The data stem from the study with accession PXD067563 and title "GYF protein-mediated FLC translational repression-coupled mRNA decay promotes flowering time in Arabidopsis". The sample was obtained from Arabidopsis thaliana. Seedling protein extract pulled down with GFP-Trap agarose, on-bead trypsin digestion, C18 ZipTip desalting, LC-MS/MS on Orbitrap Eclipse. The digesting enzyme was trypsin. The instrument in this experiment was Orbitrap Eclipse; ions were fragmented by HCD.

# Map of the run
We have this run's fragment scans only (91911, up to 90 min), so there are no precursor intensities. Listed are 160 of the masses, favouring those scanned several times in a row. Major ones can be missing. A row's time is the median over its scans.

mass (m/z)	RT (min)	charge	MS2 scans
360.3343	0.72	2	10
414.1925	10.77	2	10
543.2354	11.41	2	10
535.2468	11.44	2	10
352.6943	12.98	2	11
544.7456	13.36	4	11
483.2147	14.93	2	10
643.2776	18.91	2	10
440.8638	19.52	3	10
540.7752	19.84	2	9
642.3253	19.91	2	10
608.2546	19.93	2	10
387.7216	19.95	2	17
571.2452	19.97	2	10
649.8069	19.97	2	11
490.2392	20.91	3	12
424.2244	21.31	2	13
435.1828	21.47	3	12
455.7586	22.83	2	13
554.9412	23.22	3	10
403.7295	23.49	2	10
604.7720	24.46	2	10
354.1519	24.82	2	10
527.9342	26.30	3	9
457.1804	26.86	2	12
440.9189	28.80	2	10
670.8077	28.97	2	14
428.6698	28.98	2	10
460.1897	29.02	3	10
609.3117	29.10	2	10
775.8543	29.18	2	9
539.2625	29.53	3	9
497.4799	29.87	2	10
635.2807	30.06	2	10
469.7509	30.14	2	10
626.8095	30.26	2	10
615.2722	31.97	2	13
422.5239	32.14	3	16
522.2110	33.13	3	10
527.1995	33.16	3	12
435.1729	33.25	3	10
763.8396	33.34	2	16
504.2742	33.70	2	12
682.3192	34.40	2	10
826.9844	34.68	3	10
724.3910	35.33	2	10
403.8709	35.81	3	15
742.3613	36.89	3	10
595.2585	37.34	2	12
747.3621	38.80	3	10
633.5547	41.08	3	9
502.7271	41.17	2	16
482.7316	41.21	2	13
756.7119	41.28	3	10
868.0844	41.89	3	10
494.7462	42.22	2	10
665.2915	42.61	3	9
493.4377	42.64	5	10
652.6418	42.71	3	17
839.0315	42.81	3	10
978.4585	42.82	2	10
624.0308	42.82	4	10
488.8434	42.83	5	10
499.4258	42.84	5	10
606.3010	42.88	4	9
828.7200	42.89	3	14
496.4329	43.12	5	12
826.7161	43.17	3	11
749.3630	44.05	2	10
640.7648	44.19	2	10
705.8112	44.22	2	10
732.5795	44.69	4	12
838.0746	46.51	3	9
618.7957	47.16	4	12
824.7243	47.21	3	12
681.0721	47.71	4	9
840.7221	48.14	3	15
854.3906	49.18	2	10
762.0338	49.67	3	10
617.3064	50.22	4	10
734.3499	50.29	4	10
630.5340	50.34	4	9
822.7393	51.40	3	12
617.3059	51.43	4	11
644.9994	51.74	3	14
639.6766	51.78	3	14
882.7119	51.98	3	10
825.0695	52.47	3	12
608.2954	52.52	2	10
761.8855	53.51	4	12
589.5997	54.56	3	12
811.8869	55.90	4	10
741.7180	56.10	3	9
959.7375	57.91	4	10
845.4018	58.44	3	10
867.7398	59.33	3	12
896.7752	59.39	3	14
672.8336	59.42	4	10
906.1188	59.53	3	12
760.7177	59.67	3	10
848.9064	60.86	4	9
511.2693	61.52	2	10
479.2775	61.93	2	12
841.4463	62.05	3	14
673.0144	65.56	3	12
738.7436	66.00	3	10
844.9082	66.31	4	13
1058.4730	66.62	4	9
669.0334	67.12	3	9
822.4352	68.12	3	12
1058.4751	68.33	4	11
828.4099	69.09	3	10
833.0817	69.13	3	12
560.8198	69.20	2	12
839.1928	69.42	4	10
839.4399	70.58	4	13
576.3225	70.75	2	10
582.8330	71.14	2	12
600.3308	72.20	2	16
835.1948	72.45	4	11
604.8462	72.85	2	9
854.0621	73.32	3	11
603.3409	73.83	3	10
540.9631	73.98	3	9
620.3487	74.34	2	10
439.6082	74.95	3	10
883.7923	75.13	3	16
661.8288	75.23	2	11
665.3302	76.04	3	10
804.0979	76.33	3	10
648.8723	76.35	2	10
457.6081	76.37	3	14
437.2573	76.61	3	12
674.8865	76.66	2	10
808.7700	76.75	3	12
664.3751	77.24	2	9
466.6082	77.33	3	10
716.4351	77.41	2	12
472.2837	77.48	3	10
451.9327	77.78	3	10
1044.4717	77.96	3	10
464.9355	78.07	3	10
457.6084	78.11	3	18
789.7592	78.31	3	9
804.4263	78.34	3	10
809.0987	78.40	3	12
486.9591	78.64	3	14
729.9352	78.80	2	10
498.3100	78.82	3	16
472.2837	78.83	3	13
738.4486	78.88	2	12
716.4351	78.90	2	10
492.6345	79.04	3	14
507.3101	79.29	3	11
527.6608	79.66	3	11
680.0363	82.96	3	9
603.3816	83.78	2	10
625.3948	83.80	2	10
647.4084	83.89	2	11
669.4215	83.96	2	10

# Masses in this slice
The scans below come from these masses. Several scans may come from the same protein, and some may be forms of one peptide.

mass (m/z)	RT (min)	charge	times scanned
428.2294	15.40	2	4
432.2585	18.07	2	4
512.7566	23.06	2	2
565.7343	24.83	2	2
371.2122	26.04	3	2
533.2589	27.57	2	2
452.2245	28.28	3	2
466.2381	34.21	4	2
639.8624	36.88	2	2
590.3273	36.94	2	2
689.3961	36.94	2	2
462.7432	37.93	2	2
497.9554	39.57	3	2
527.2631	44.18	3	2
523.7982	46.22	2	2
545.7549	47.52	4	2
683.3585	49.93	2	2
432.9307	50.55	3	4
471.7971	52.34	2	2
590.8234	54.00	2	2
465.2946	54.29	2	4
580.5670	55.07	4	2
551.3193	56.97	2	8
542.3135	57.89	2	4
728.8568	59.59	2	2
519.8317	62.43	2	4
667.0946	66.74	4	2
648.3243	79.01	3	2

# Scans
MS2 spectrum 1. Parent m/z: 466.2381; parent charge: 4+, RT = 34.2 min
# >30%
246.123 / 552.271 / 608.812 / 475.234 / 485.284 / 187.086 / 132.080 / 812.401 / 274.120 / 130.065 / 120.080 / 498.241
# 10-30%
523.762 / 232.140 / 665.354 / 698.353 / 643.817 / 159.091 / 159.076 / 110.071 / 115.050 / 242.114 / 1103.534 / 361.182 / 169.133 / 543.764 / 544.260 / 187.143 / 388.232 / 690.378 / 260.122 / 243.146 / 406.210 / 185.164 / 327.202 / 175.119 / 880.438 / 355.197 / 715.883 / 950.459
Peak identities: 175.119 -> y1+ | 232.140 -> y2+ | 361.182 -> y3+ | 498.241 -> y4+ | 698.353 -> y6+ | 812.401 -> y7+ | 475.234 -> y8++ | 523.762 -> y9++ | 1103.534 -> y10+ | 552.271 -> y10++ | 608.812 -> y11++ | 406.210 -> y11+++ | 665.354 -> y12++ | 715.883 -> y13++ | 274.120 -> b2+ | 246.123 -> a2+ | 159.076 -> int TG | 242.114 -> int TGT-H2O | 260.122 -> int TGT | 110.071 -> H immonium | 159.091 -> W immonium
Possible sequences:
* SWTGTIIGPHNTVHEGR, 99%
Protein: Ubiquitin-conjugating enzyme E2 variant 1D (UEV1D, Q9SVD7) (or a close relative)

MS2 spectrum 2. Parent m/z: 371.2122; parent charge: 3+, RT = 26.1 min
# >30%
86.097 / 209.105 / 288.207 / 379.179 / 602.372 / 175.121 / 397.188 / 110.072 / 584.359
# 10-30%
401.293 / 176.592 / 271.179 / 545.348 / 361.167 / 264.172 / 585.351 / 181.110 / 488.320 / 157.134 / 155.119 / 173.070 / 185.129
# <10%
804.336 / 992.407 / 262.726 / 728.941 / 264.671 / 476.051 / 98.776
Peak identities: 175.121 -> y1+ | 288.207 -> y2+ | 401.293 -> y3+ | 488.320 -> y4+ | 545.348 -> y5+ | 602.372 -> y6+ | 209.105 -> b2+ | 397.188 -> b4+ | 271.179 -> y2-NH3+ | 264.172 -> y5-H2O++ | 584.359 -> y6-H2O+ | 379.179 -> b4-H2O+ | 181.110 -> a2+ | 86.097 -> L/I immonium | 110.072 -> H immonium
Possible sequences:
* HATSLGGSIIR, 99%
Protein: Polypyrimidine tract-binding protein homolog 3 (At1g43190, Q6ICX4)

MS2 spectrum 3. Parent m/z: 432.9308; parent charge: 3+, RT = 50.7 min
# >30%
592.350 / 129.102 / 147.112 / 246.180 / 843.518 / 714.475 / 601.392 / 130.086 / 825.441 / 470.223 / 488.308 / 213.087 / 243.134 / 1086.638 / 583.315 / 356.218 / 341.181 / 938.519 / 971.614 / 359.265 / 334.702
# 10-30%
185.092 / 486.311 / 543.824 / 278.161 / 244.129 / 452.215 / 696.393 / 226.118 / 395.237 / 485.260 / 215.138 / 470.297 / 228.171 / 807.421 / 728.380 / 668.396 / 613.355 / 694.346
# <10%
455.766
Peak identities: 147.112 -> y1+ | 246.180 -> y2+ | 359.265 -> y3+ | 488.308 -> y4+ | 601.392 -> y5+ | 714.475 -> y6+ | 843.518 -> y7+ | 971.614 -> y8+ | 486.311 -> y8++ | 1086.638 -> y9+ | 543.824 -> y9++ | 592.350 -> y10++ | 395.237 -> y10+++ | 696.393 -> b6+ | 938.519 -> b8+ | 129.102 -> y1-H2O+ | 130.086 -> y1-NH3+ | 228.171 -> y2-H2O+ | 470.297 -> y4-H2O+ | 668.396 -> a6+ | 185.092 -> int PD-CO | 213.087 -> int PD | 215.138 -> int EI-CO | 243.134 -> int EI | 244.129 -> int DK | 341.181 -> int PDK | 356.218 -> int EIL | 470.223 -> int PDKE | 485.260 -> int EILE
Possible sequences:
* IPDKEILEIVK, 99%
Protein: S-adenosylmethionine synthase 4 (METK4, Q9LUT2)

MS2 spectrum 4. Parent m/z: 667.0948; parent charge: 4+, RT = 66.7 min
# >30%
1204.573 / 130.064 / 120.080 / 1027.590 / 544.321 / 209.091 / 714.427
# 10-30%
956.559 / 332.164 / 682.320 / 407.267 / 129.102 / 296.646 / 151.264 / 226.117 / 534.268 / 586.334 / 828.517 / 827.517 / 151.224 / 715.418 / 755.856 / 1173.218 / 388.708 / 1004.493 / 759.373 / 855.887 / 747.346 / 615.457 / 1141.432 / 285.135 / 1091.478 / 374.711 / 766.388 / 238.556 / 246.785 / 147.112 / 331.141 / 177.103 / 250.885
Peak identities: 147.112 -> y1+ | 407.267 -> y3+ | 544.321 -> y4+ | 714.427 -> y6+ | 827.517 -> y7+ | 956.559 -> y8+ | 1027.590 -> y9+ | 766.388 -> y14++ | 296.646 -> b5++ | 332.164 -> b6++ | 388.708 -> b7++ | 682.320 -> b13++ | 755.856 -> b14++ | 129.102 -> y1-H2O+ | 226.117 -> b2-NH3+ | 759.373 -> b7-NH3+ | 747.346 -> b14-NH3++ | 285.135 -> int HF | 534.268 -> int PDHAL | 120.080 -> F immonium | 828.517 -> y7+ iso1
Possible sequences:
* NKPDHALVQMGDGFQAELAVHFLK, 99%
Protein: Polypyrimidine tract-binding protein homolog 3 (At1g43190, Q6ICX4)

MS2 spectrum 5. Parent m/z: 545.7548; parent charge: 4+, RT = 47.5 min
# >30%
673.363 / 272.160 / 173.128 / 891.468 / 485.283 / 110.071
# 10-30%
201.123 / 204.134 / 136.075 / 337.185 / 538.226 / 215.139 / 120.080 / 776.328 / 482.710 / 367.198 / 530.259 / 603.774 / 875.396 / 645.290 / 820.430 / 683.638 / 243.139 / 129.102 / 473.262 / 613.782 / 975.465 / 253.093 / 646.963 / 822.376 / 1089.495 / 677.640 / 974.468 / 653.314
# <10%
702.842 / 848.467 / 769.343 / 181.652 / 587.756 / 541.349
Peak identities: 204.134 -> y2+ | 367.198 -> y3+ | 530.259 -> y4+ | 645.290 -> y5+ | 776.328 -> y6+ | 875.396 -> y7+ | 974.468 -> y8+ | 1089.495 -> y9+ | 613.782 -> y10++ | 243.139 -> b2+ | 603.774 -> b11++ | 653.314 -> b12++ | 702.842 -> b13++ | 129.102 -> y1-H2O+ | 769.343 -> y13-H2O++ | 215.139 -> a2+ | 110.071 -> H immonium | 136.075 -> Y immonium | 975.465 -> y8+ iso1
Possible sequences:
* IETGHSDTIHDVVMDYYGK, 99%
Protein: Protein transport protein SEC13 homolog A (SEC13A, Q9SRI1)

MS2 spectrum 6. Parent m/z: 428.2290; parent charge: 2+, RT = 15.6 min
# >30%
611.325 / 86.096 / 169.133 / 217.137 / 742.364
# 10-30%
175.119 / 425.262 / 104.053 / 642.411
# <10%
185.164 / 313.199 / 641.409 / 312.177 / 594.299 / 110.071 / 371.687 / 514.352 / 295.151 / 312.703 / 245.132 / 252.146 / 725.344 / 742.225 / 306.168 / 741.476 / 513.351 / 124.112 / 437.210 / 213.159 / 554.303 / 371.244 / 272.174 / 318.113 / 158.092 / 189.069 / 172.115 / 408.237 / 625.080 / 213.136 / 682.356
Peak identities: 175.119 -> y1+ | 312.177 -> y2+ | 425.262 -> y3+ | 554.303 -> y4+ | 611.325 -> y5+ | 306.168 -> y5++ | 742.364 -> y6+ | 371.687 -> y6++ | 245.132 -> b2+ | 158.092 -> y1-NH3+ | 295.151 -> y2-NH3+ | 408.237 -> y3-NH3+ | 594.299 -> y5-NH3+ | 725.344 -> y6-NH3+ | 217.137 -> a2+ | 189.069 -> int MG | 318.113 -> int MGE | 437.210 -> int GEIH | 86.096 -> L/I immonium | 104.053 -> M immonium | 110.071 -> H immonium
Possible sequences:
* IMGEIHR, 65%
* LMGEIHR, 30%
I/L variants: identical fragment masses.
Protein: GYF domain-containing protein (At1g24300, F4I982)

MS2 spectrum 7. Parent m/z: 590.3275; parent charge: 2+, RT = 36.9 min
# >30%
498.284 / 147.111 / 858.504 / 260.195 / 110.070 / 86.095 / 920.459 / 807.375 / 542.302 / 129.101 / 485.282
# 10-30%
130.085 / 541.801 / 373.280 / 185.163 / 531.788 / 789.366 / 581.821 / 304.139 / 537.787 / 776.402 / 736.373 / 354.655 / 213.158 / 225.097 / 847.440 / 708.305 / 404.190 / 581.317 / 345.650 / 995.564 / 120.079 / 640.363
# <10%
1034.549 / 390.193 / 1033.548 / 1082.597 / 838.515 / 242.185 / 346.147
Peak identities: 147.111 -> y1+ | 260.195 -> y2+ | 373.280 -> y3+ | 858.504 -> y8+ | 995.564 -> y9+ | 498.284 -> y9++ | 1082.597 -> y10+ | 541.801 -> y10++ | 708.305 -> b7+ | 354.655 -> b7++ | 807.375 -> b8+ | 404.190 -> b8++ | 920.459 -> b9+ | 1033.548 -> b10+ | 129.101 -> y1-H2O+ | 130.085 -> y1-NH3+ | 242.185 -> y2-H2O+ | 304.139 -> b3-H2O+ | 345.650 -> b7-H2O++ | 346.147 -> b7-NH3++ | 789.366 -> b8-H2O+ | 581.317 -> precursor-H2O++ | 581.821 -> precursor-NH3++ | 185.163 -> int VL-CO | 213.158 -> int VL | 225.097 -> int SH | 86.095 -> L/I immonium | 110.070 -> H immonium | 542.302 -> y10++ iso1 | 1034.549 -> b10+ iso1
Possible sequences:
* PSHGQNSVLLK, 99%
Protein: GYF domain-containing protein (At1g24300, F4I982)

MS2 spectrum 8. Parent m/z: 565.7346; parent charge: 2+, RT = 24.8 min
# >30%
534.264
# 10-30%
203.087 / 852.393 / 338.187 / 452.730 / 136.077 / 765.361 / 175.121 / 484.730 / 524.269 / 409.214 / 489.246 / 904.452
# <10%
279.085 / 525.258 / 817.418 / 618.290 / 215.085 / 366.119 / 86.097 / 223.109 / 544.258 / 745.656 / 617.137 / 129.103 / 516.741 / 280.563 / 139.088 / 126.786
Peak identities: 175.121 -> y1+ | 489.246 -> y4+ | 618.290 -> y5+ | 765.361 -> y6+ | 852.393 -> y7+ | 279.085 -> b2+ | 366.119 -> b3+ | 215.085 -> b2-CH4SO+
Possible sequences:
* M(+15.99)MSFEAQDR, 50%
* MM(+15.99)SFEAQDR, 45%
The site of the modification is ambiguous.
Protein: GYF domain-containing protein (At1g24300, F4I982)

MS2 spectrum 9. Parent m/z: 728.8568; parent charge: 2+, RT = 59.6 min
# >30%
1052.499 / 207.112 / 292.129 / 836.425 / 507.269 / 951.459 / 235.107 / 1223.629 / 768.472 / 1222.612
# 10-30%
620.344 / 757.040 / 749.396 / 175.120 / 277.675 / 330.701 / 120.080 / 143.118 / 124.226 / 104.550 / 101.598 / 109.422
Peak identities: 175.120 -> y1+ | 507.269 -> y4+ | 620.344 -> y5+ | 749.396 -> y6+ | 836.425 -> y7+ | 951.459 -> y8+ | 1052.499 -> y9+ | 1222.612 -> y11+ | 235.107 -> b2+ | 292.129 -> b3+ | 207.112 -> a2+ | 120.080 -> F immonium
Possible sequences:
* SFGLTDSEIANFR, 99%
Protein: Leucine--tRNA ligase, cytoplasmic (At1g09620, F4I116)

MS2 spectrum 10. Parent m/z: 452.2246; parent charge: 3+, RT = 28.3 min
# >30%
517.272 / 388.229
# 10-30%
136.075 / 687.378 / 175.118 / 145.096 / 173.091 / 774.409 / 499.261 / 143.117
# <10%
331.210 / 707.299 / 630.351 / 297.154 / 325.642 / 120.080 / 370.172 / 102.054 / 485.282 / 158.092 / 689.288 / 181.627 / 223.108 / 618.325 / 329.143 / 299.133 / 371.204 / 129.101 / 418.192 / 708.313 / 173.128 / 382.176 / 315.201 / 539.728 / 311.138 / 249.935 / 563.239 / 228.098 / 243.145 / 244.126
Peak identities: 175.118 -> y1+ | 331.210 -> y3+ | 388.229 -> y4+ | 517.272 -> y5+ | 630.351 -> y6+ | 687.378 -> y7+ | 774.409 -> y8+ | 173.091 -> b2+ | 244.126 -> b3+ | 418.192 -> b5+ | 158.092 -> y1-NH3+ | 371.204 -> y4-NH3+ | 499.261 -> y5-H2O+ | 563.239 -> b6-H2O+ | 707.299 -> b8-H2O+ | 145.096 -> a2+ | 102.054 -> E immonium | 136.075 -> Y immonium
Possible sequences:
* TAASSYSGIEGGVR, 99%
Protein: GYF domain-containing protein (At1g24300, F4I982)

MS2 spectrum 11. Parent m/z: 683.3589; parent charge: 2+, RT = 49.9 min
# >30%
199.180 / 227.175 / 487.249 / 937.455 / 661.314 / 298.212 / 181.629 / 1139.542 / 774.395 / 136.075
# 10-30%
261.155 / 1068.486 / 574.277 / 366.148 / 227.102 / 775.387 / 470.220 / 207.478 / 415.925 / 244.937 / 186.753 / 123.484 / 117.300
Peak identities: 261.155 -> y2+ | 487.249 -> y4+ | 574.277 -> y5+ | 661.314 -> y6+ | 774.395 -> y7+ | 937.455 -> y8+ | 1139.542 -> y10+ | 227.175 -> b2+ | 298.212 -> b3+ | 470.220 -> y4-NH3+ | 199.180 -> a2+ | 227.102 -> int PE | 366.148 -> int AMY | 136.075 -> Y immonium
Possible sequences:
* LLAMYLSSPENK, 99%
Protein: Coatomer subunit epsilon-1 (At1g30630, Q9SA78)

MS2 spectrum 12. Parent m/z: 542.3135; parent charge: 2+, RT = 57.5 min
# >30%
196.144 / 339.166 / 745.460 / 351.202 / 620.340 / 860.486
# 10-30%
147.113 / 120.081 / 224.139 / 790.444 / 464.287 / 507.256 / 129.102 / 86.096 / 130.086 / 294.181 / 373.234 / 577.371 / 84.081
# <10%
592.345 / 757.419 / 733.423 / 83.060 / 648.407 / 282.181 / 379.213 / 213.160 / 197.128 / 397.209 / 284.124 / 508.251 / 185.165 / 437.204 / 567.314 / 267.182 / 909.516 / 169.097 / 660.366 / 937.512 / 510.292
Peak identities: none made
Possible sequences: no reliable match

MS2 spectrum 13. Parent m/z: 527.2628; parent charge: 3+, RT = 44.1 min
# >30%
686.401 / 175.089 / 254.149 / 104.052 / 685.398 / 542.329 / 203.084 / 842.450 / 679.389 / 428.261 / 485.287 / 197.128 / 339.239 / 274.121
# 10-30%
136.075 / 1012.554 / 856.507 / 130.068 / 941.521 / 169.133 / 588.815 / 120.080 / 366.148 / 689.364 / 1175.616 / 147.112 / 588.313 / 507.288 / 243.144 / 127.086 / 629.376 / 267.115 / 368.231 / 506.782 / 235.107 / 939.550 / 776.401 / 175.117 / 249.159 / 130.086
Peak identities: 147.112 -> y1+ | 542.329 -> y6+ | 679.389 -> y7+ | 842.450 -> y8+ | 941.521 -> y9+ | 1012.554 -> y10+ | 506.782 -> y10++ | 1175.616 -> y11+ | 588.313 -> y11++ | 203.084 -> b2+ | 274.121 -> b3+ | 130.086 -> y1-NH3+ | 175.089 -> a2+ | 235.107 -> int YA | 366.148 -> int AMY | 104.052 -> M immonium | 136.075 -> Y immonium | 507.288 -> y10++ iso1 | 588.815 -> y11++ iso1
Possible sequences:
* MAAMYAVYHGPAGLK, 99%
Protein: Glycine dehydrogenase (decarboxylating) 1, mitochondrial (GLDP1, Q94B78)

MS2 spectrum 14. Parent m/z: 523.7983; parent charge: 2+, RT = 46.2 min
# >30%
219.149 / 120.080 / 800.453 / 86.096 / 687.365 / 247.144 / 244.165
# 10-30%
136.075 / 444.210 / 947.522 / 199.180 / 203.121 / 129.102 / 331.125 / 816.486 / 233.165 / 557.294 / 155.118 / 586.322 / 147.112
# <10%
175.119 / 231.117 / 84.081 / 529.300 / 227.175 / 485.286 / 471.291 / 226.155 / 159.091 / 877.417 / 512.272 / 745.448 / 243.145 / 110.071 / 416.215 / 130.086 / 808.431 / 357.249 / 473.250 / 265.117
Peak identities: 147.112 -> y1+ | 244.165 -> y2+ | 357.249 -> y3+ | 471.291 -> y4+ | 586.322 -> y5+ | 687.365 -> y6+ | 800.453 -> y7+ | 947.522 -> y8+ | 247.144 -> b2+ | 129.102 -> y1-H2O+ | 130.086 -> y1-NH3+ | 226.155 -> y2-H2O+ | 219.149 -> a2+ | 331.125 -> int TDN | 444.210 -> int ITDN | 84.081 -> K-NH3 immonium | 86.096 -> L/I immonium | 120.080 -> F immonium
Possible sequences:
* VFITDNLPK, 99%
Protein: Oxalate--CoA ligase (AAE3, Q9SMT7)

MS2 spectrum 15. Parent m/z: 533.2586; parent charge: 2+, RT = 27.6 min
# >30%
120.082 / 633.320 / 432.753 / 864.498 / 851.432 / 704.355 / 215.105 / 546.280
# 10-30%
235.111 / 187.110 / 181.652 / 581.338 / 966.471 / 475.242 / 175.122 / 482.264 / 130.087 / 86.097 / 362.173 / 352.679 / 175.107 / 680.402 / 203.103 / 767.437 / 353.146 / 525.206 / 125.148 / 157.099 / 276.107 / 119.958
Peak identities: 175.122 -> y1+ | 475.242 -> y3+ | 546.280 -> y4+ | 633.320 -> y5+ | 704.355 -> y6+ | 352.679 -> y6++ | 851.432 -> y7+ | 215.105 -> b2+ | 362.173 -> b3+ | 187.110 -> a2+ | 235.111 -> int AY | 120.082 -> F immonium
Possible sequences:
* VDFASAYHR, 99%
Protein: Leucine--tRNA ligase, cytoplasmic (At1g09620, F4I116)
Further peaks fit a co-eluting peptide: TTPSVVAYTK, charge 2, m/z 533.79; its peaks: 203.103 -> b2+ | 482.264 -> y4+ | 581.338 -> y5+ | 680.402 -> y6+ | 767.437 -> y7+

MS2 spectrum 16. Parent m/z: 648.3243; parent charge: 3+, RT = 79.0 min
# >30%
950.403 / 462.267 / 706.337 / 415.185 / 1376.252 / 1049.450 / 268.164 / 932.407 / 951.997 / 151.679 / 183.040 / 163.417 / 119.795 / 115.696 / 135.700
Peak identities: 462.267 -> y4+ | 706.337 -> y6+ | 950.403 -> y8+ | 268.164 -> b3+ | 932.407 -> y8-H2O+
Possible sequences:
* GPILPWMVVEDDESSLR, 90%
Protein: Threonylcarbamoyl-AMP synthase (At3g01920, A0A1I9LM38)

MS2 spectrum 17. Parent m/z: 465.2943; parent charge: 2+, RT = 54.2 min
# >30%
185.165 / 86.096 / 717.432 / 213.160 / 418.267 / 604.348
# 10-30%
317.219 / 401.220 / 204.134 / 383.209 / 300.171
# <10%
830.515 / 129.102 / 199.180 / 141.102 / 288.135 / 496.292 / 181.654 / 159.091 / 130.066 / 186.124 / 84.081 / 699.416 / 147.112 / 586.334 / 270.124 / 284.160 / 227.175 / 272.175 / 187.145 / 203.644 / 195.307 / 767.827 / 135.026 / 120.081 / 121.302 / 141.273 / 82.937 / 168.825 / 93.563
Peak identities: 147.112 -> y1+ | 204.134 -> y2+ | 317.219 -> y3+ | 418.267 -> y4+ | 604.348 -> y5+ | 717.432 -> y6+ | 830.515 -> y7+ | 213.160 -> b2+ | 129.102 -> y1-H2O+ | 186.124 -> y2-H2O+ | 586.334 -> y5-H2O+ | 699.416 -> y6-H2O+ | 185.165 -> a2+ | 199.180 -> int II-CO | 227.175 -> int II | 270.124 -> int WT-H2O | 272.175 -> int IW-CO | 288.135 -> int WT | 300.171 -> int IW | 383.209 -> int IWT-H2O | 401.220 -> int IWT | 84.081 -> K-NH3 immonium | 86.096 -> L/I immonium | 159.091 -> W immonium
Possible sequences:
* VIIWTIGK, 99%
Protein: Protein transport protein SEC13 homolog A (SEC13A, Q9SRI1)

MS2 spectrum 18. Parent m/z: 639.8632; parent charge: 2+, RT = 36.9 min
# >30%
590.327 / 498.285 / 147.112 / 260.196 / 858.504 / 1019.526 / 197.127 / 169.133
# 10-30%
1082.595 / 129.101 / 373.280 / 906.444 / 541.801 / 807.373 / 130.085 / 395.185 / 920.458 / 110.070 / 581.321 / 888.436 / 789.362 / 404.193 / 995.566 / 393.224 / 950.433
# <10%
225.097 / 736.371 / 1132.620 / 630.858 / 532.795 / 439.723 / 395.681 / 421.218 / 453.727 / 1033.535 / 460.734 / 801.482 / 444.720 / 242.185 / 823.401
Relative to scan 7, the neutral mass is about 99.07 Da heavier. The peaks in common include that scan's y1+, y2+, y3+, y8+, y9+, y9++, y10+ and y10++. Moved by the same mass, divided by the ion's charge: that scan's b7+ to 807.373 (b8+ here), b7++ to 404.193 (b8++ here), b8+ to 906.444 (b9+ here), b8++ to 453.727 (b9++ here), b9+ to 1019.526 (b10+ here).
Peak identities: 147.112 -> y1+ | 260.196 -> y2+ | 373.280 -> y3+ | 801.482 -> y7+ | 858.504 -> y8+ | 995.566 -> y9+ | 498.285 -> y9++ | 1082.595 -> y10+ | 541.801 -> y10++ | 590.327 -> y11++ | 197.127 -> b2+ | 421.218 -> b4+ | 807.373 -> b8+ | 404.193 -> b8++ | 906.444 -> b9+ | 453.727 -> b9++ | 1019.526 -> b10+ | 1132.620 -> b11+ | 129.101 -> y1-H2O+ | 130.085 -> y1-NH3+ | 242.185 -> y2-H2O+ | 532.795 -> y10-H2O++ | 581.321 -> y11-H2O++ | 789.362 -> b8-H2O+ | 395.185 -> b8-H2O++ | 395.681 -> b8-NH3++ | 888.436 -> b9-H2O+ | 444.720 -> b9-H2O++ | 169.133 -> a2+ | 393.224 -> a4+ | 630.858 -> precursor-H2O++ | 225.097 -> int SH | 110.070 -> H immonium
Possible sequences:
* VPSHGQNSVLLK, 99%
Protein: GYF domain-containing protein (At1g24300, F4I982)

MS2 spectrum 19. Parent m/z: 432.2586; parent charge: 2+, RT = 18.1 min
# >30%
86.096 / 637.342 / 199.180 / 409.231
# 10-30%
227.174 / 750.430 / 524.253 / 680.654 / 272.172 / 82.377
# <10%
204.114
Peak identities: 272.172 -> y2+ | 409.231 -> y3+ | 524.253 -> y4+ | 637.342 -> y5+ | 750.430 -> y6+ | 227.174 -> b2+ | 199.180 -> a2+ | 86.096 -> L/I immonium
Possible sequences:
* IILDHPR, 99%
Protein: Protein ABCI7, chloroplastic (ABCI7, Q9LQK7)

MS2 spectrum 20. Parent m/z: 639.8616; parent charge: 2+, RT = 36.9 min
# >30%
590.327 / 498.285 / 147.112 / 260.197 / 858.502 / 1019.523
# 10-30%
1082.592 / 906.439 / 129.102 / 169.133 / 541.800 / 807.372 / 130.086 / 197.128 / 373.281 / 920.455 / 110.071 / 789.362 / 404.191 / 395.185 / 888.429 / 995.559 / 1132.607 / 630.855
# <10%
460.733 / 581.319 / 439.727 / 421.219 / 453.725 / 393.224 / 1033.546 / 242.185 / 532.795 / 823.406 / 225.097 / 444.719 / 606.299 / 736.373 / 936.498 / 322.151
The same precursor as scan 18 and at about the same time. The peaks in common include that scan's y2+, y3+, y8+, y9+, y9++, y10+, y10++ and y11++.
Peak identities: 147.112 -> y1+ | 260.197 -> y2+ | 373.281 -> y3+ | 858.502 -> y8+ | 995.559 -> y9+ | 498.285 -> y9++ | 1082.592 -> y10+ | 541.800 -> y10++ | 590.327 -> y11++ | 197.128 -> b2+ | 421.219 -> b4+ | 606.299 -> b6+ | 807.372 -> b8+ | 404.191 -> b8++ | 906.439 -> b9+ | 453.725 -> b9++ | 1019.523 -> b10+ | 1132.607 -> b11+ | 129.102 -> y1-H2O+ | 130.086 -> y1-NH3+ | 242.185 -> y2-H2O+ | 532.795 -> y10-H2O++ | 581.319 -> y11-H2O++ | 789.362 -> b8-H2O+ | 395.185 -> b8-H2O++ | 888.429 -> b9-H2O+ | 444.719 -> b9-H2O++ | 169.133 -> a2+ | 393.224 -> a4+ | 630.855 -> precursor-H2O++ | 225.097 -> int SH | 322.151 -> int PSH | 110.071 -> H immonium
Possible sequences:
* VPSHGQNSVLLK, 99%
Protein: GYF domain-containing protein (At1g24300, F4I982)

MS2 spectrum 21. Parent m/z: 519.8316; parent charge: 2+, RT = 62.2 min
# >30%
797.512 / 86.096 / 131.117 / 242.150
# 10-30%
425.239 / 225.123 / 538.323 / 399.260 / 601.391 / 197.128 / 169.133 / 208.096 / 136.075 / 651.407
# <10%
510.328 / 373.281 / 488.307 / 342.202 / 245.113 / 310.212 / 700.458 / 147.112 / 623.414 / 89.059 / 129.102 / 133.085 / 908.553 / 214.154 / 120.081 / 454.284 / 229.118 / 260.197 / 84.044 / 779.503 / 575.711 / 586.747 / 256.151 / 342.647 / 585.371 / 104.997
Peak identities: 147.112 -> y1+ | 260.197 -> y2+ | 373.281 -> y3+ | 488.307 -> y4+ | 601.391 -> y5+ | 700.458 -> y6+ | 797.512 -> y7+ | 399.260 -> y7++ | 242.150 -> b2+ | 129.102 -> y1-H2O+ | 779.503 -> y7-H2O+ | 454.284 -> y8-H2O++ | 225.123 -> b2-NH3+ | 214.154 -> a2+ | 169.133 -> int PV-CO | 197.128 -> int PV | 229.118 -> int ID | 310.212 -> int PVI | 342.202 -> int IDL | 425.239 -> int PVID | 538.323 -> int PVIDL | 651.407 -> int PVIDLL | 84.044 -> Q-NH3 immonium | 86.096 -> L/I immonium
Possible sequences:
* LQPVIDLLK, 99%
Protein: Threonylcarbamoyl-AMP synthase (At3g01920, A0A1I9LM38)

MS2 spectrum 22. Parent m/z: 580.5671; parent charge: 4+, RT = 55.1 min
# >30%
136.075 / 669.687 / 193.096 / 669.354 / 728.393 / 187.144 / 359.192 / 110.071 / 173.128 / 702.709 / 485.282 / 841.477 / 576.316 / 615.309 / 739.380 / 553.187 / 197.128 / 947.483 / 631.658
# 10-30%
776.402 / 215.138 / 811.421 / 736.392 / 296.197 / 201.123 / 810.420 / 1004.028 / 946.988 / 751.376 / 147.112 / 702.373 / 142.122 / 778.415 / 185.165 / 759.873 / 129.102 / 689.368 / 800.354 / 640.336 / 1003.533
Peak identities: 147.112 -> y1+ | 359.192 -> y3+ | 615.309 -> y6+ | 728.393 -> y7+ | 841.477 -> y8+ | 946.988 -> y19++ | 631.658 -> y19+++ | 1003.533 -> y20++ | 669.354 -> y20+++ | 702.373 -> y21+++ | 215.138 -> b2+ | 129.102 -> y1-H2O+ | 197.128 -> b2-H2O+ | 296.197 -> b3-H2O+ | 187.144 -> a2+ | 576.316 -> precursor-NH3++++ | 173.128 -> int TV-CO | 201.123 -> int TV | 110.071 -> H immonium | 669.687 -> y20+++ iso1 | 702.709 -> y21+++ iso1 | 947.483 -> y19++ iso1 | 1004.028 -> y20++ iso1
Possible sequences:
* ITVLGGSHGGFLTTHLIGQAPDK, 90%
Protein: Acylamino-acid-releasing enzyme (AARE, Q84LM4)

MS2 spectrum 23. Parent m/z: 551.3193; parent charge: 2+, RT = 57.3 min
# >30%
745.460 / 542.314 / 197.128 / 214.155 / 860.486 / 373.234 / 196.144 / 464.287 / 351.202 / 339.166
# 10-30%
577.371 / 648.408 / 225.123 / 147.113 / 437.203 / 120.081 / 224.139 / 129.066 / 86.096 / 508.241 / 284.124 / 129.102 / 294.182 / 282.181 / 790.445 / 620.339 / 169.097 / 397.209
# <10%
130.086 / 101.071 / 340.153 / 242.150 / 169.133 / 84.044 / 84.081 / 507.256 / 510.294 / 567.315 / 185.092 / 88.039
Peak identities: 147.113 -> y1+ | 294.182 -> y2+ | 351.202 -> y3+ | 464.287 -> y4+ | 577.371 -> y5+ | 648.408 -> y6+ | 745.460 -> y7+ | 373.234 -> y7++ | 860.486 -> y8+ | 242.150 -> b2+ | 129.102 -> y1-H2O+ | 130.086 -> y1-NH3+ | 224.139 -> b2-H2O+ | 225.123 -> b2-NH3+ | 339.166 -> b3-H2O+ | 340.153 -> b3-NH3+ | 437.203 -> b4-NH3+ | 507.256 -> b5-H2O+ | 508.241 -> b5-NH3+ | 620.339 -> b6-H2O+ | 790.445 -> b8-H2O+ | 101.071 -> a1+ | 214.155 -> a2+ | 542.314 -> precursor-H2O++ | 169.097 -> int PA | 282.181 -> int PAL | 284.124 -> int DPA | 397.209 -> int IDPA | 84.044 -> Q-NH3 immonium | 84.081 -> K-NH3 immonium | 86.096 -> L/I immonium | 88.039 -> D immonium | 120.081 -> F immonium
Possible sequences:
* QIDPALLGFK, 99%
Protein: GYF domain-containing protein (At1g24300, F4I982)

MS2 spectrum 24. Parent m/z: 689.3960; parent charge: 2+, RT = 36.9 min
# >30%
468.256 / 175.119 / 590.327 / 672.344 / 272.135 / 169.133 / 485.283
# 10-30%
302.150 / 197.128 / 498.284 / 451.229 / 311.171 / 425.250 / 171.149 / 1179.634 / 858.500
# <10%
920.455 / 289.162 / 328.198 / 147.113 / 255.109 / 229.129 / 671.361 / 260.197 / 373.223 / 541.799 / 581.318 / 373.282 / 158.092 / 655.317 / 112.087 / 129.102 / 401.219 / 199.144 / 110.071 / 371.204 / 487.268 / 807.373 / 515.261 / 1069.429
Against scan 18, this peptide measures about 99.07 Da heavier. The peaks in common include that scan's y1+, y2+, y3+, y8+, y9++, y10++ and y11++.
Peak identities: 147.113 -> y1+ | 260.197 -> y2+ | 373.282 -> y3+ | 858.500 -> y8+ | 498.284 -> y9++ | 541.799 -> y10++ | 1179.634 -> y11+ | 590.327 -> y11++ | 199.144 -> b2+ | 289.162 -> b6++ | 129.102 -> y1-H2O+ | 581.318 -> y11-H2O++ | 171.149 -> a2+ | 110.071 -> H immonium
Possible sequences:
* VVPSHGQNSVLLK, 99%
Protein: GYF domain-containing protein (At1g24300, F4I982)

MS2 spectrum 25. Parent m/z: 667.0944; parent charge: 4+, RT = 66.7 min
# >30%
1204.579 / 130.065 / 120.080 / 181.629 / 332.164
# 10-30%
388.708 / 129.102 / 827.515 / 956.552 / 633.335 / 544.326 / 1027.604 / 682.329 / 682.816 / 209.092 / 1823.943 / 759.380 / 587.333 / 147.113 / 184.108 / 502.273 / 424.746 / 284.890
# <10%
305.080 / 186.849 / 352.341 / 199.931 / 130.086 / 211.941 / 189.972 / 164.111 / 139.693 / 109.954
Same precursor as scan 4 and at about the same time. The peaks in common include scan 4's b6++, b7++, b13++, y1+, y4+, y7+, y8+ and y9+.
Peak identities: 147.113 -> y1+ | 544.326 -> y4+ | 827.515 -> y7+ | 956.552 -> y8+ | 1027.604 -> y9+ | 332.164 -> b6++ | 388.708 -> b7++ | 502.273 -> b9++ | 682.329 -> b13++ | 129.102 -> y1-H2O+ | 130.086 -> y1-NH3+ | 759.380 -> b7-NH3+ | 633.335 -> int PDHALV | 120.080 -> F immonium
Possible sequences:
* NKPDHALVQMGDGFQAELAVHFLK, 90%
Protein: Polypyrimidine tract-binding protein homolog 3 (At1g43190, Q6ICX4)

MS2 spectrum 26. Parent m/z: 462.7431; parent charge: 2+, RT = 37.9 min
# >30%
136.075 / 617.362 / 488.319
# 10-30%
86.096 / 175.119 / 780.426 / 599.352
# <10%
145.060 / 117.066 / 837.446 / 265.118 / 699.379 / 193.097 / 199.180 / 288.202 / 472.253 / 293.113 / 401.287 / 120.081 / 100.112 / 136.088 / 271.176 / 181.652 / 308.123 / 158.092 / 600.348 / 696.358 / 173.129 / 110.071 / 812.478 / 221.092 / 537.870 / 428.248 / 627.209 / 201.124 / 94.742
Peak identities: 175.119 -> y1+ | 288.202 -> y2+ | 401.287 -> y3+ | 488.319 -> y4+ | 617.362 -> y5+ | 780.426 -> y6+ | 837.446 -> y7+ | 145.060 -> b2+ | 308.123 -> b3+ | 158.092 -> y1-NH3+ | 271.176 -> y2-NH3+ | 599.352 -> y5-H2O+ | 117.066 -> a2+ | 173.129 -> int SL-CO | 193.097 -> int GY-CO | 201.124 -> int SL | 221.092 -> int GY | 265.118 -> int YE-CO | 293.113 -> int YE | 86.096 -> L/I immonium | 136.075 -> Y immonium
Possible sequences:
* SGYESLLR, 99%
Protein: Aminopeptidase M1 (APM1, Q8VZH2)

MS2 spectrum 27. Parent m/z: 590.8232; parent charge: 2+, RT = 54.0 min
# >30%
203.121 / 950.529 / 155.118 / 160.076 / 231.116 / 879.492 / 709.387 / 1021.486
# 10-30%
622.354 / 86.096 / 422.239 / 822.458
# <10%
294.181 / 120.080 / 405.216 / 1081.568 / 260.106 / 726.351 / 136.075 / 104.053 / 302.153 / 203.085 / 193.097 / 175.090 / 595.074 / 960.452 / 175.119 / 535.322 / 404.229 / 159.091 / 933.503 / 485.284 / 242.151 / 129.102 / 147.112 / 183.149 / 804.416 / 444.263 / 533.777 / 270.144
Peak identities: 147.112 -> y1+ | 294.181 -> y2+ | 422.239 -> y3+ | 535.322 -> y4+ | 622.354 -> y5+ | 709.387 -> y6+ | 879.492 -> y8+ | 950.529 -> y9+ | 1081.568 -> y10+ | 231.116 -> b2+ | 302.153 -> b3+ | 129.102 -> y1-H2O+ | 404.229 -> y3-H2O+ | 405.216 -> y3-NH3+ | 933.503 -> y9-NH3+ | 203.121 -> a2+ | 175.090 -> int MA-CO | 203.085 -> int MA | 242.151 -> int LQ | 260.106 -> int MAG | 86.096 -> L/I immonium | 104.053 -> M immonium | 120.080 -> F immonium
Possible sequences:
* VMAGLSSLQFK, 99%
Protein: Acylamino-acid-releasing enzyme (AARE, Q84LM4)

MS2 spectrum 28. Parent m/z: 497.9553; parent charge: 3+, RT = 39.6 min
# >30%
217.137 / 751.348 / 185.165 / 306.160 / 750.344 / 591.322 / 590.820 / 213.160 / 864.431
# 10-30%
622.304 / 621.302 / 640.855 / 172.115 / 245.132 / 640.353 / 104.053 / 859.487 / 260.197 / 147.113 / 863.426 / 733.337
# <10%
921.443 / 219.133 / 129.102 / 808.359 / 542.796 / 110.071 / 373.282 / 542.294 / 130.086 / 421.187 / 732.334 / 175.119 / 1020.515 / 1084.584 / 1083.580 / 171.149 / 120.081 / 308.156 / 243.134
Relative to scan 24, the neutral mass is about 114.07 Da heavier. Recurring here: scan 24's y1+, y2+ and y3+.
Peak identities: 147.113 -> y1+ | 260.197 -> y2+ | 373.282 -> y3+ | 859.487 -> y8+ | 1083.580 -> y10+ | 542.294 -> y10++ | 590.820 -> y11++ | 640.353 -> y12++ | 213.160 -> b2+ | 1020.515 -> b10+ | 129.102 -> y1-H2O+ | 130.086 -> y1-NH3+ | 185.165 -> a2+ | 110.071 -> H immonium | 542.796 -> y10++ iso1 | 591.322 -> y11++ iso1 | 640.855 -> y12++ iso1 | 1084.584 -> y10+ iso1
Possible sequences:
* LVVPSHGQN(+0.98)SVLLK, 85%
* LVVPSHGQ(+0.98)NSVLLK, 10%
The site of the modification is ambiguous.
Protein: GYF domain-containing protein (At1g24300, F4I982)

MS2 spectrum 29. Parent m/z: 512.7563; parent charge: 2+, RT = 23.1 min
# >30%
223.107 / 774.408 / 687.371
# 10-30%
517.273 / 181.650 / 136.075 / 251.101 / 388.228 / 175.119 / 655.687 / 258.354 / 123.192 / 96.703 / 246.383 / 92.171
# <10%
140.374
Compared with scan 10, the neutral mass is about 330.15 Da lighter. Shared peaks include scan 10's y1+, y4+, y5+, y7+ and y8+.
Peak identities: 175.119 -> y1+ | 388.228 -> y4+ | 517.273 -> y5+ | 687.371 -> y7+ | 774.408 -> y8+ | 251.101 -> b2+ | 223.107 -> a2+ | 136.075 -> Y immonium
Possible sequences:
* SYSGIEGGVR, 99%
Protein: GYF domain-containing protein (At1g24300, F4I982)

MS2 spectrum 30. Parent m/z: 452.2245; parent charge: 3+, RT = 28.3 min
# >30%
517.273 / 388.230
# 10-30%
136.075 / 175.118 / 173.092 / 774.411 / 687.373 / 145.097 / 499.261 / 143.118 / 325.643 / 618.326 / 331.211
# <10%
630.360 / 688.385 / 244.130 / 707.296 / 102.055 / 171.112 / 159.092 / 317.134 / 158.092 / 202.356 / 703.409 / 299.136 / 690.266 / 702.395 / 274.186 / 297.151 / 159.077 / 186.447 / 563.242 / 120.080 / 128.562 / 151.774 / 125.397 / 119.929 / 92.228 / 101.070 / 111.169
The same precursor as scan 10 and at about the same time. Recurring here: scan 10's b3+, y1+, y3+, y4+, y5+, y6+, y7+ and y8+.
Peak identities: 175.118 -> y1+ | 274.186 -> y2+ | 331.211 -> y3+ | 388.230 -> y4+ | 517.273 -> y5+ | 630.360 -> y6+ | 687.373 -> y7+ | 774.411 -> y8+ | 173.092 -> b2+ | 244.130 -> b3+ | 158.092 -> y1-NH3+ | 499.261 -> y5-H2O+ | 563.242 -> b6-H2O+ | 707.296 -> b8-H2O+ | 145.097 -> a2+ | 143.118 -> int GI-CO | 159.077 -> int AS | 171.112 -> int GI | 102.055 -> E immonium | 136.075 -> Y immonium
Possible sequences:
* TAASSYSGIEGGVR, 99%
Protein: GYF domain-containing protein (At1g24300, F4I982)

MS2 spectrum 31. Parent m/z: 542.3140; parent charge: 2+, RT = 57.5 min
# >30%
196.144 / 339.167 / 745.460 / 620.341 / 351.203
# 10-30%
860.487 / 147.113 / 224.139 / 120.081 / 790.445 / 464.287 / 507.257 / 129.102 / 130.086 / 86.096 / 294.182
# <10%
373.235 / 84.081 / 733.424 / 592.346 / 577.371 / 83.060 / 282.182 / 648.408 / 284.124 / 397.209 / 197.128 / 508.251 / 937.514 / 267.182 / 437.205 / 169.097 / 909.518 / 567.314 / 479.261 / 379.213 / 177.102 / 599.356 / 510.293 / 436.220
Peak identities: none made
Possible sequences: unidentified

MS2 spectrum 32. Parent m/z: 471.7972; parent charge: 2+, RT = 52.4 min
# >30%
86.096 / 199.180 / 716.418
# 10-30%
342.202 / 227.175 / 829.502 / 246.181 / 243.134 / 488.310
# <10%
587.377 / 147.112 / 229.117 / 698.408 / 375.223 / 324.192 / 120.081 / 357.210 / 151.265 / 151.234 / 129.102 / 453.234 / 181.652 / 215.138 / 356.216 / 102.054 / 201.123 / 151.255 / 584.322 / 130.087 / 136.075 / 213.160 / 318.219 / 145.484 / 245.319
Peak identities: 147.112 -> y1+ | 246.181 -> y2+ | 375.223 -> y3+ | 488.310 -> y4+ | 587.377 -> y5+ | 716.418 -> y6+ | 829.502 -> y7+ | 227.175 -> b2+ | 356.216 -> b3+ | 129.102 -> y1-H2O+ | 130.087 -> y1-NH3+ | 357.210 -> y3-H2O+ | 698.408 -> y6-H2O+ | 199.180 -> a2+ | 201.123 -> int EV-CO | 213.160 -> int VL | 215.138 -> int LE-CO | 229.117 -> int EV | 243.134 -> int LE | 324.192 -> int LEV-H2O | 342.202 -> int LEV | 86.096 -> L/I immonium | 102.054 -> E immonium
Possible sequences:
* LLEVLEVK, 99%
Protein: hypothetical protein (At1g52510, A0A178W824)

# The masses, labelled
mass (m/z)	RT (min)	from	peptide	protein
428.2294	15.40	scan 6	IMGEIHR (I or L uncertain)	GYF domain-containing protein (F4I982)
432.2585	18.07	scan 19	IILDHPR	ABCI7
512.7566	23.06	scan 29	SYSGIEGGVR	GYF domain-containing protein (F4I982)
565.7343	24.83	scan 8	M(+15.99)MSFEAQDR (site uncertain)	GYF domain-containing protein (F4I982)
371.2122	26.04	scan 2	HATSLGGSIIR	At1g43190
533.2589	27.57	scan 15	VDFASAYHR	At1g09620
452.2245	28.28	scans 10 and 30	TAASSYSGIEGGVR	GYF domain-containing protein (F4I982)
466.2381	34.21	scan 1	SWTGTIIGPHNTVHEGR	UEV1D (or a close relative)
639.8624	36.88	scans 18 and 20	VPSHGQNSVLLK	GYF domain-containing protein (F4I982)
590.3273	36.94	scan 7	PSHGQNSVLLK	GYF domain-containing protein (F4I982)
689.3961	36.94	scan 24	VVPSHGQNSVLLK	GYF domain-containing protein (F4I982)
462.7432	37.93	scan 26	SGYESLLR	APM1
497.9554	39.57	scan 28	LVVPSHGQN(+0.98)SVLLK (site uncertain)	GYF domain-containing protein (F4I982)
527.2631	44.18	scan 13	MAAMYAVYHGPAGLK	GLDP1
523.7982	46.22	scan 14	VFITDNLPK	AAE3
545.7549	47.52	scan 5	IETGHSDTIHDVVMDYYGK	SEC13A
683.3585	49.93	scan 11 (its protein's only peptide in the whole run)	LLAMYLSSPENK	At1g30630 (rests on one peptide)
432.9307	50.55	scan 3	IPDKEILEIVK	METK4
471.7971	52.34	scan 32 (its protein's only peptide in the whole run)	LLEVLEVK	hypothetical protein (A0A178W824) (rests on one peptide)
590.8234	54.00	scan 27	VMAGLSSLQFK	AARE
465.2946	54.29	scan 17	VIIWTIGK	SEC13A
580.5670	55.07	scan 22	ITVLGGSHGGFLTTHLIGQAPDK	AARE
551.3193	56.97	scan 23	QIDPALLGFK	GYF domain-containing protein (F4I982)
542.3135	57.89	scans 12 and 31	unassigned	-
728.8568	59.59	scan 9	SFGLTDSEIANFR	At1g09620
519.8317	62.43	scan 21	LQPVIDLLK	Threonylcarbamoyl-AMP synthase (A0A1I9LM38)
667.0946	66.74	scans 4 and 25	NKPDHALVQMGDGFQAELAVHFLK	At1g43190
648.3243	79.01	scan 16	GPILPWMVVEDDESSLR	Threonylcarbamoyl-AMP synthase (A0A1I9LM38)

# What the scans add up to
- Scans 2, 4 and 25: 2 peptides of Polypyrimidine tract-binding protein homolog 3 (At1g43190, Q6ICX4). These scans cover residues 280-303 and 413-423 of its 432 residues.
- Scans 5 and 17: 2 peptides of Protein transport protein SEC13 homolog A (SEC13A, Q9SRI1). These scans cover residues 6-24 and 238-245 of its 302 residues.
- Scans 6, 7, 8, 10, 18, 20, 23, 24, 28, 29 and 30: 9 peptides of GYF domain-containing protein (At1g24300, F4I982). These scans cover residues 1304-1312, 1358-1371, 1396-1409, 1465-1474 and 1480-1486 of its 1490 residues.
- Scans 9 and 15: 2 peptides of Leucine--tRNA ligase, cytoplasmic (At1g09620, F4I116). These scans cover residues 70-78 and 167-179 of its 1091 residues.
- Scans 16 and 21: 2 peptides of Threonylcarbamoyl-AMP synthase (At3g01920, A0A1I9LM38). These scans cover residues 83-91 and 310-326 of its 334 residues.
- Scans 22 and 27: 2 peptides of Acylamino-acid-releasing enzyme (AARE, Q84LM4). These scans cover residues 483-493 and 612-634 of its 764 residues.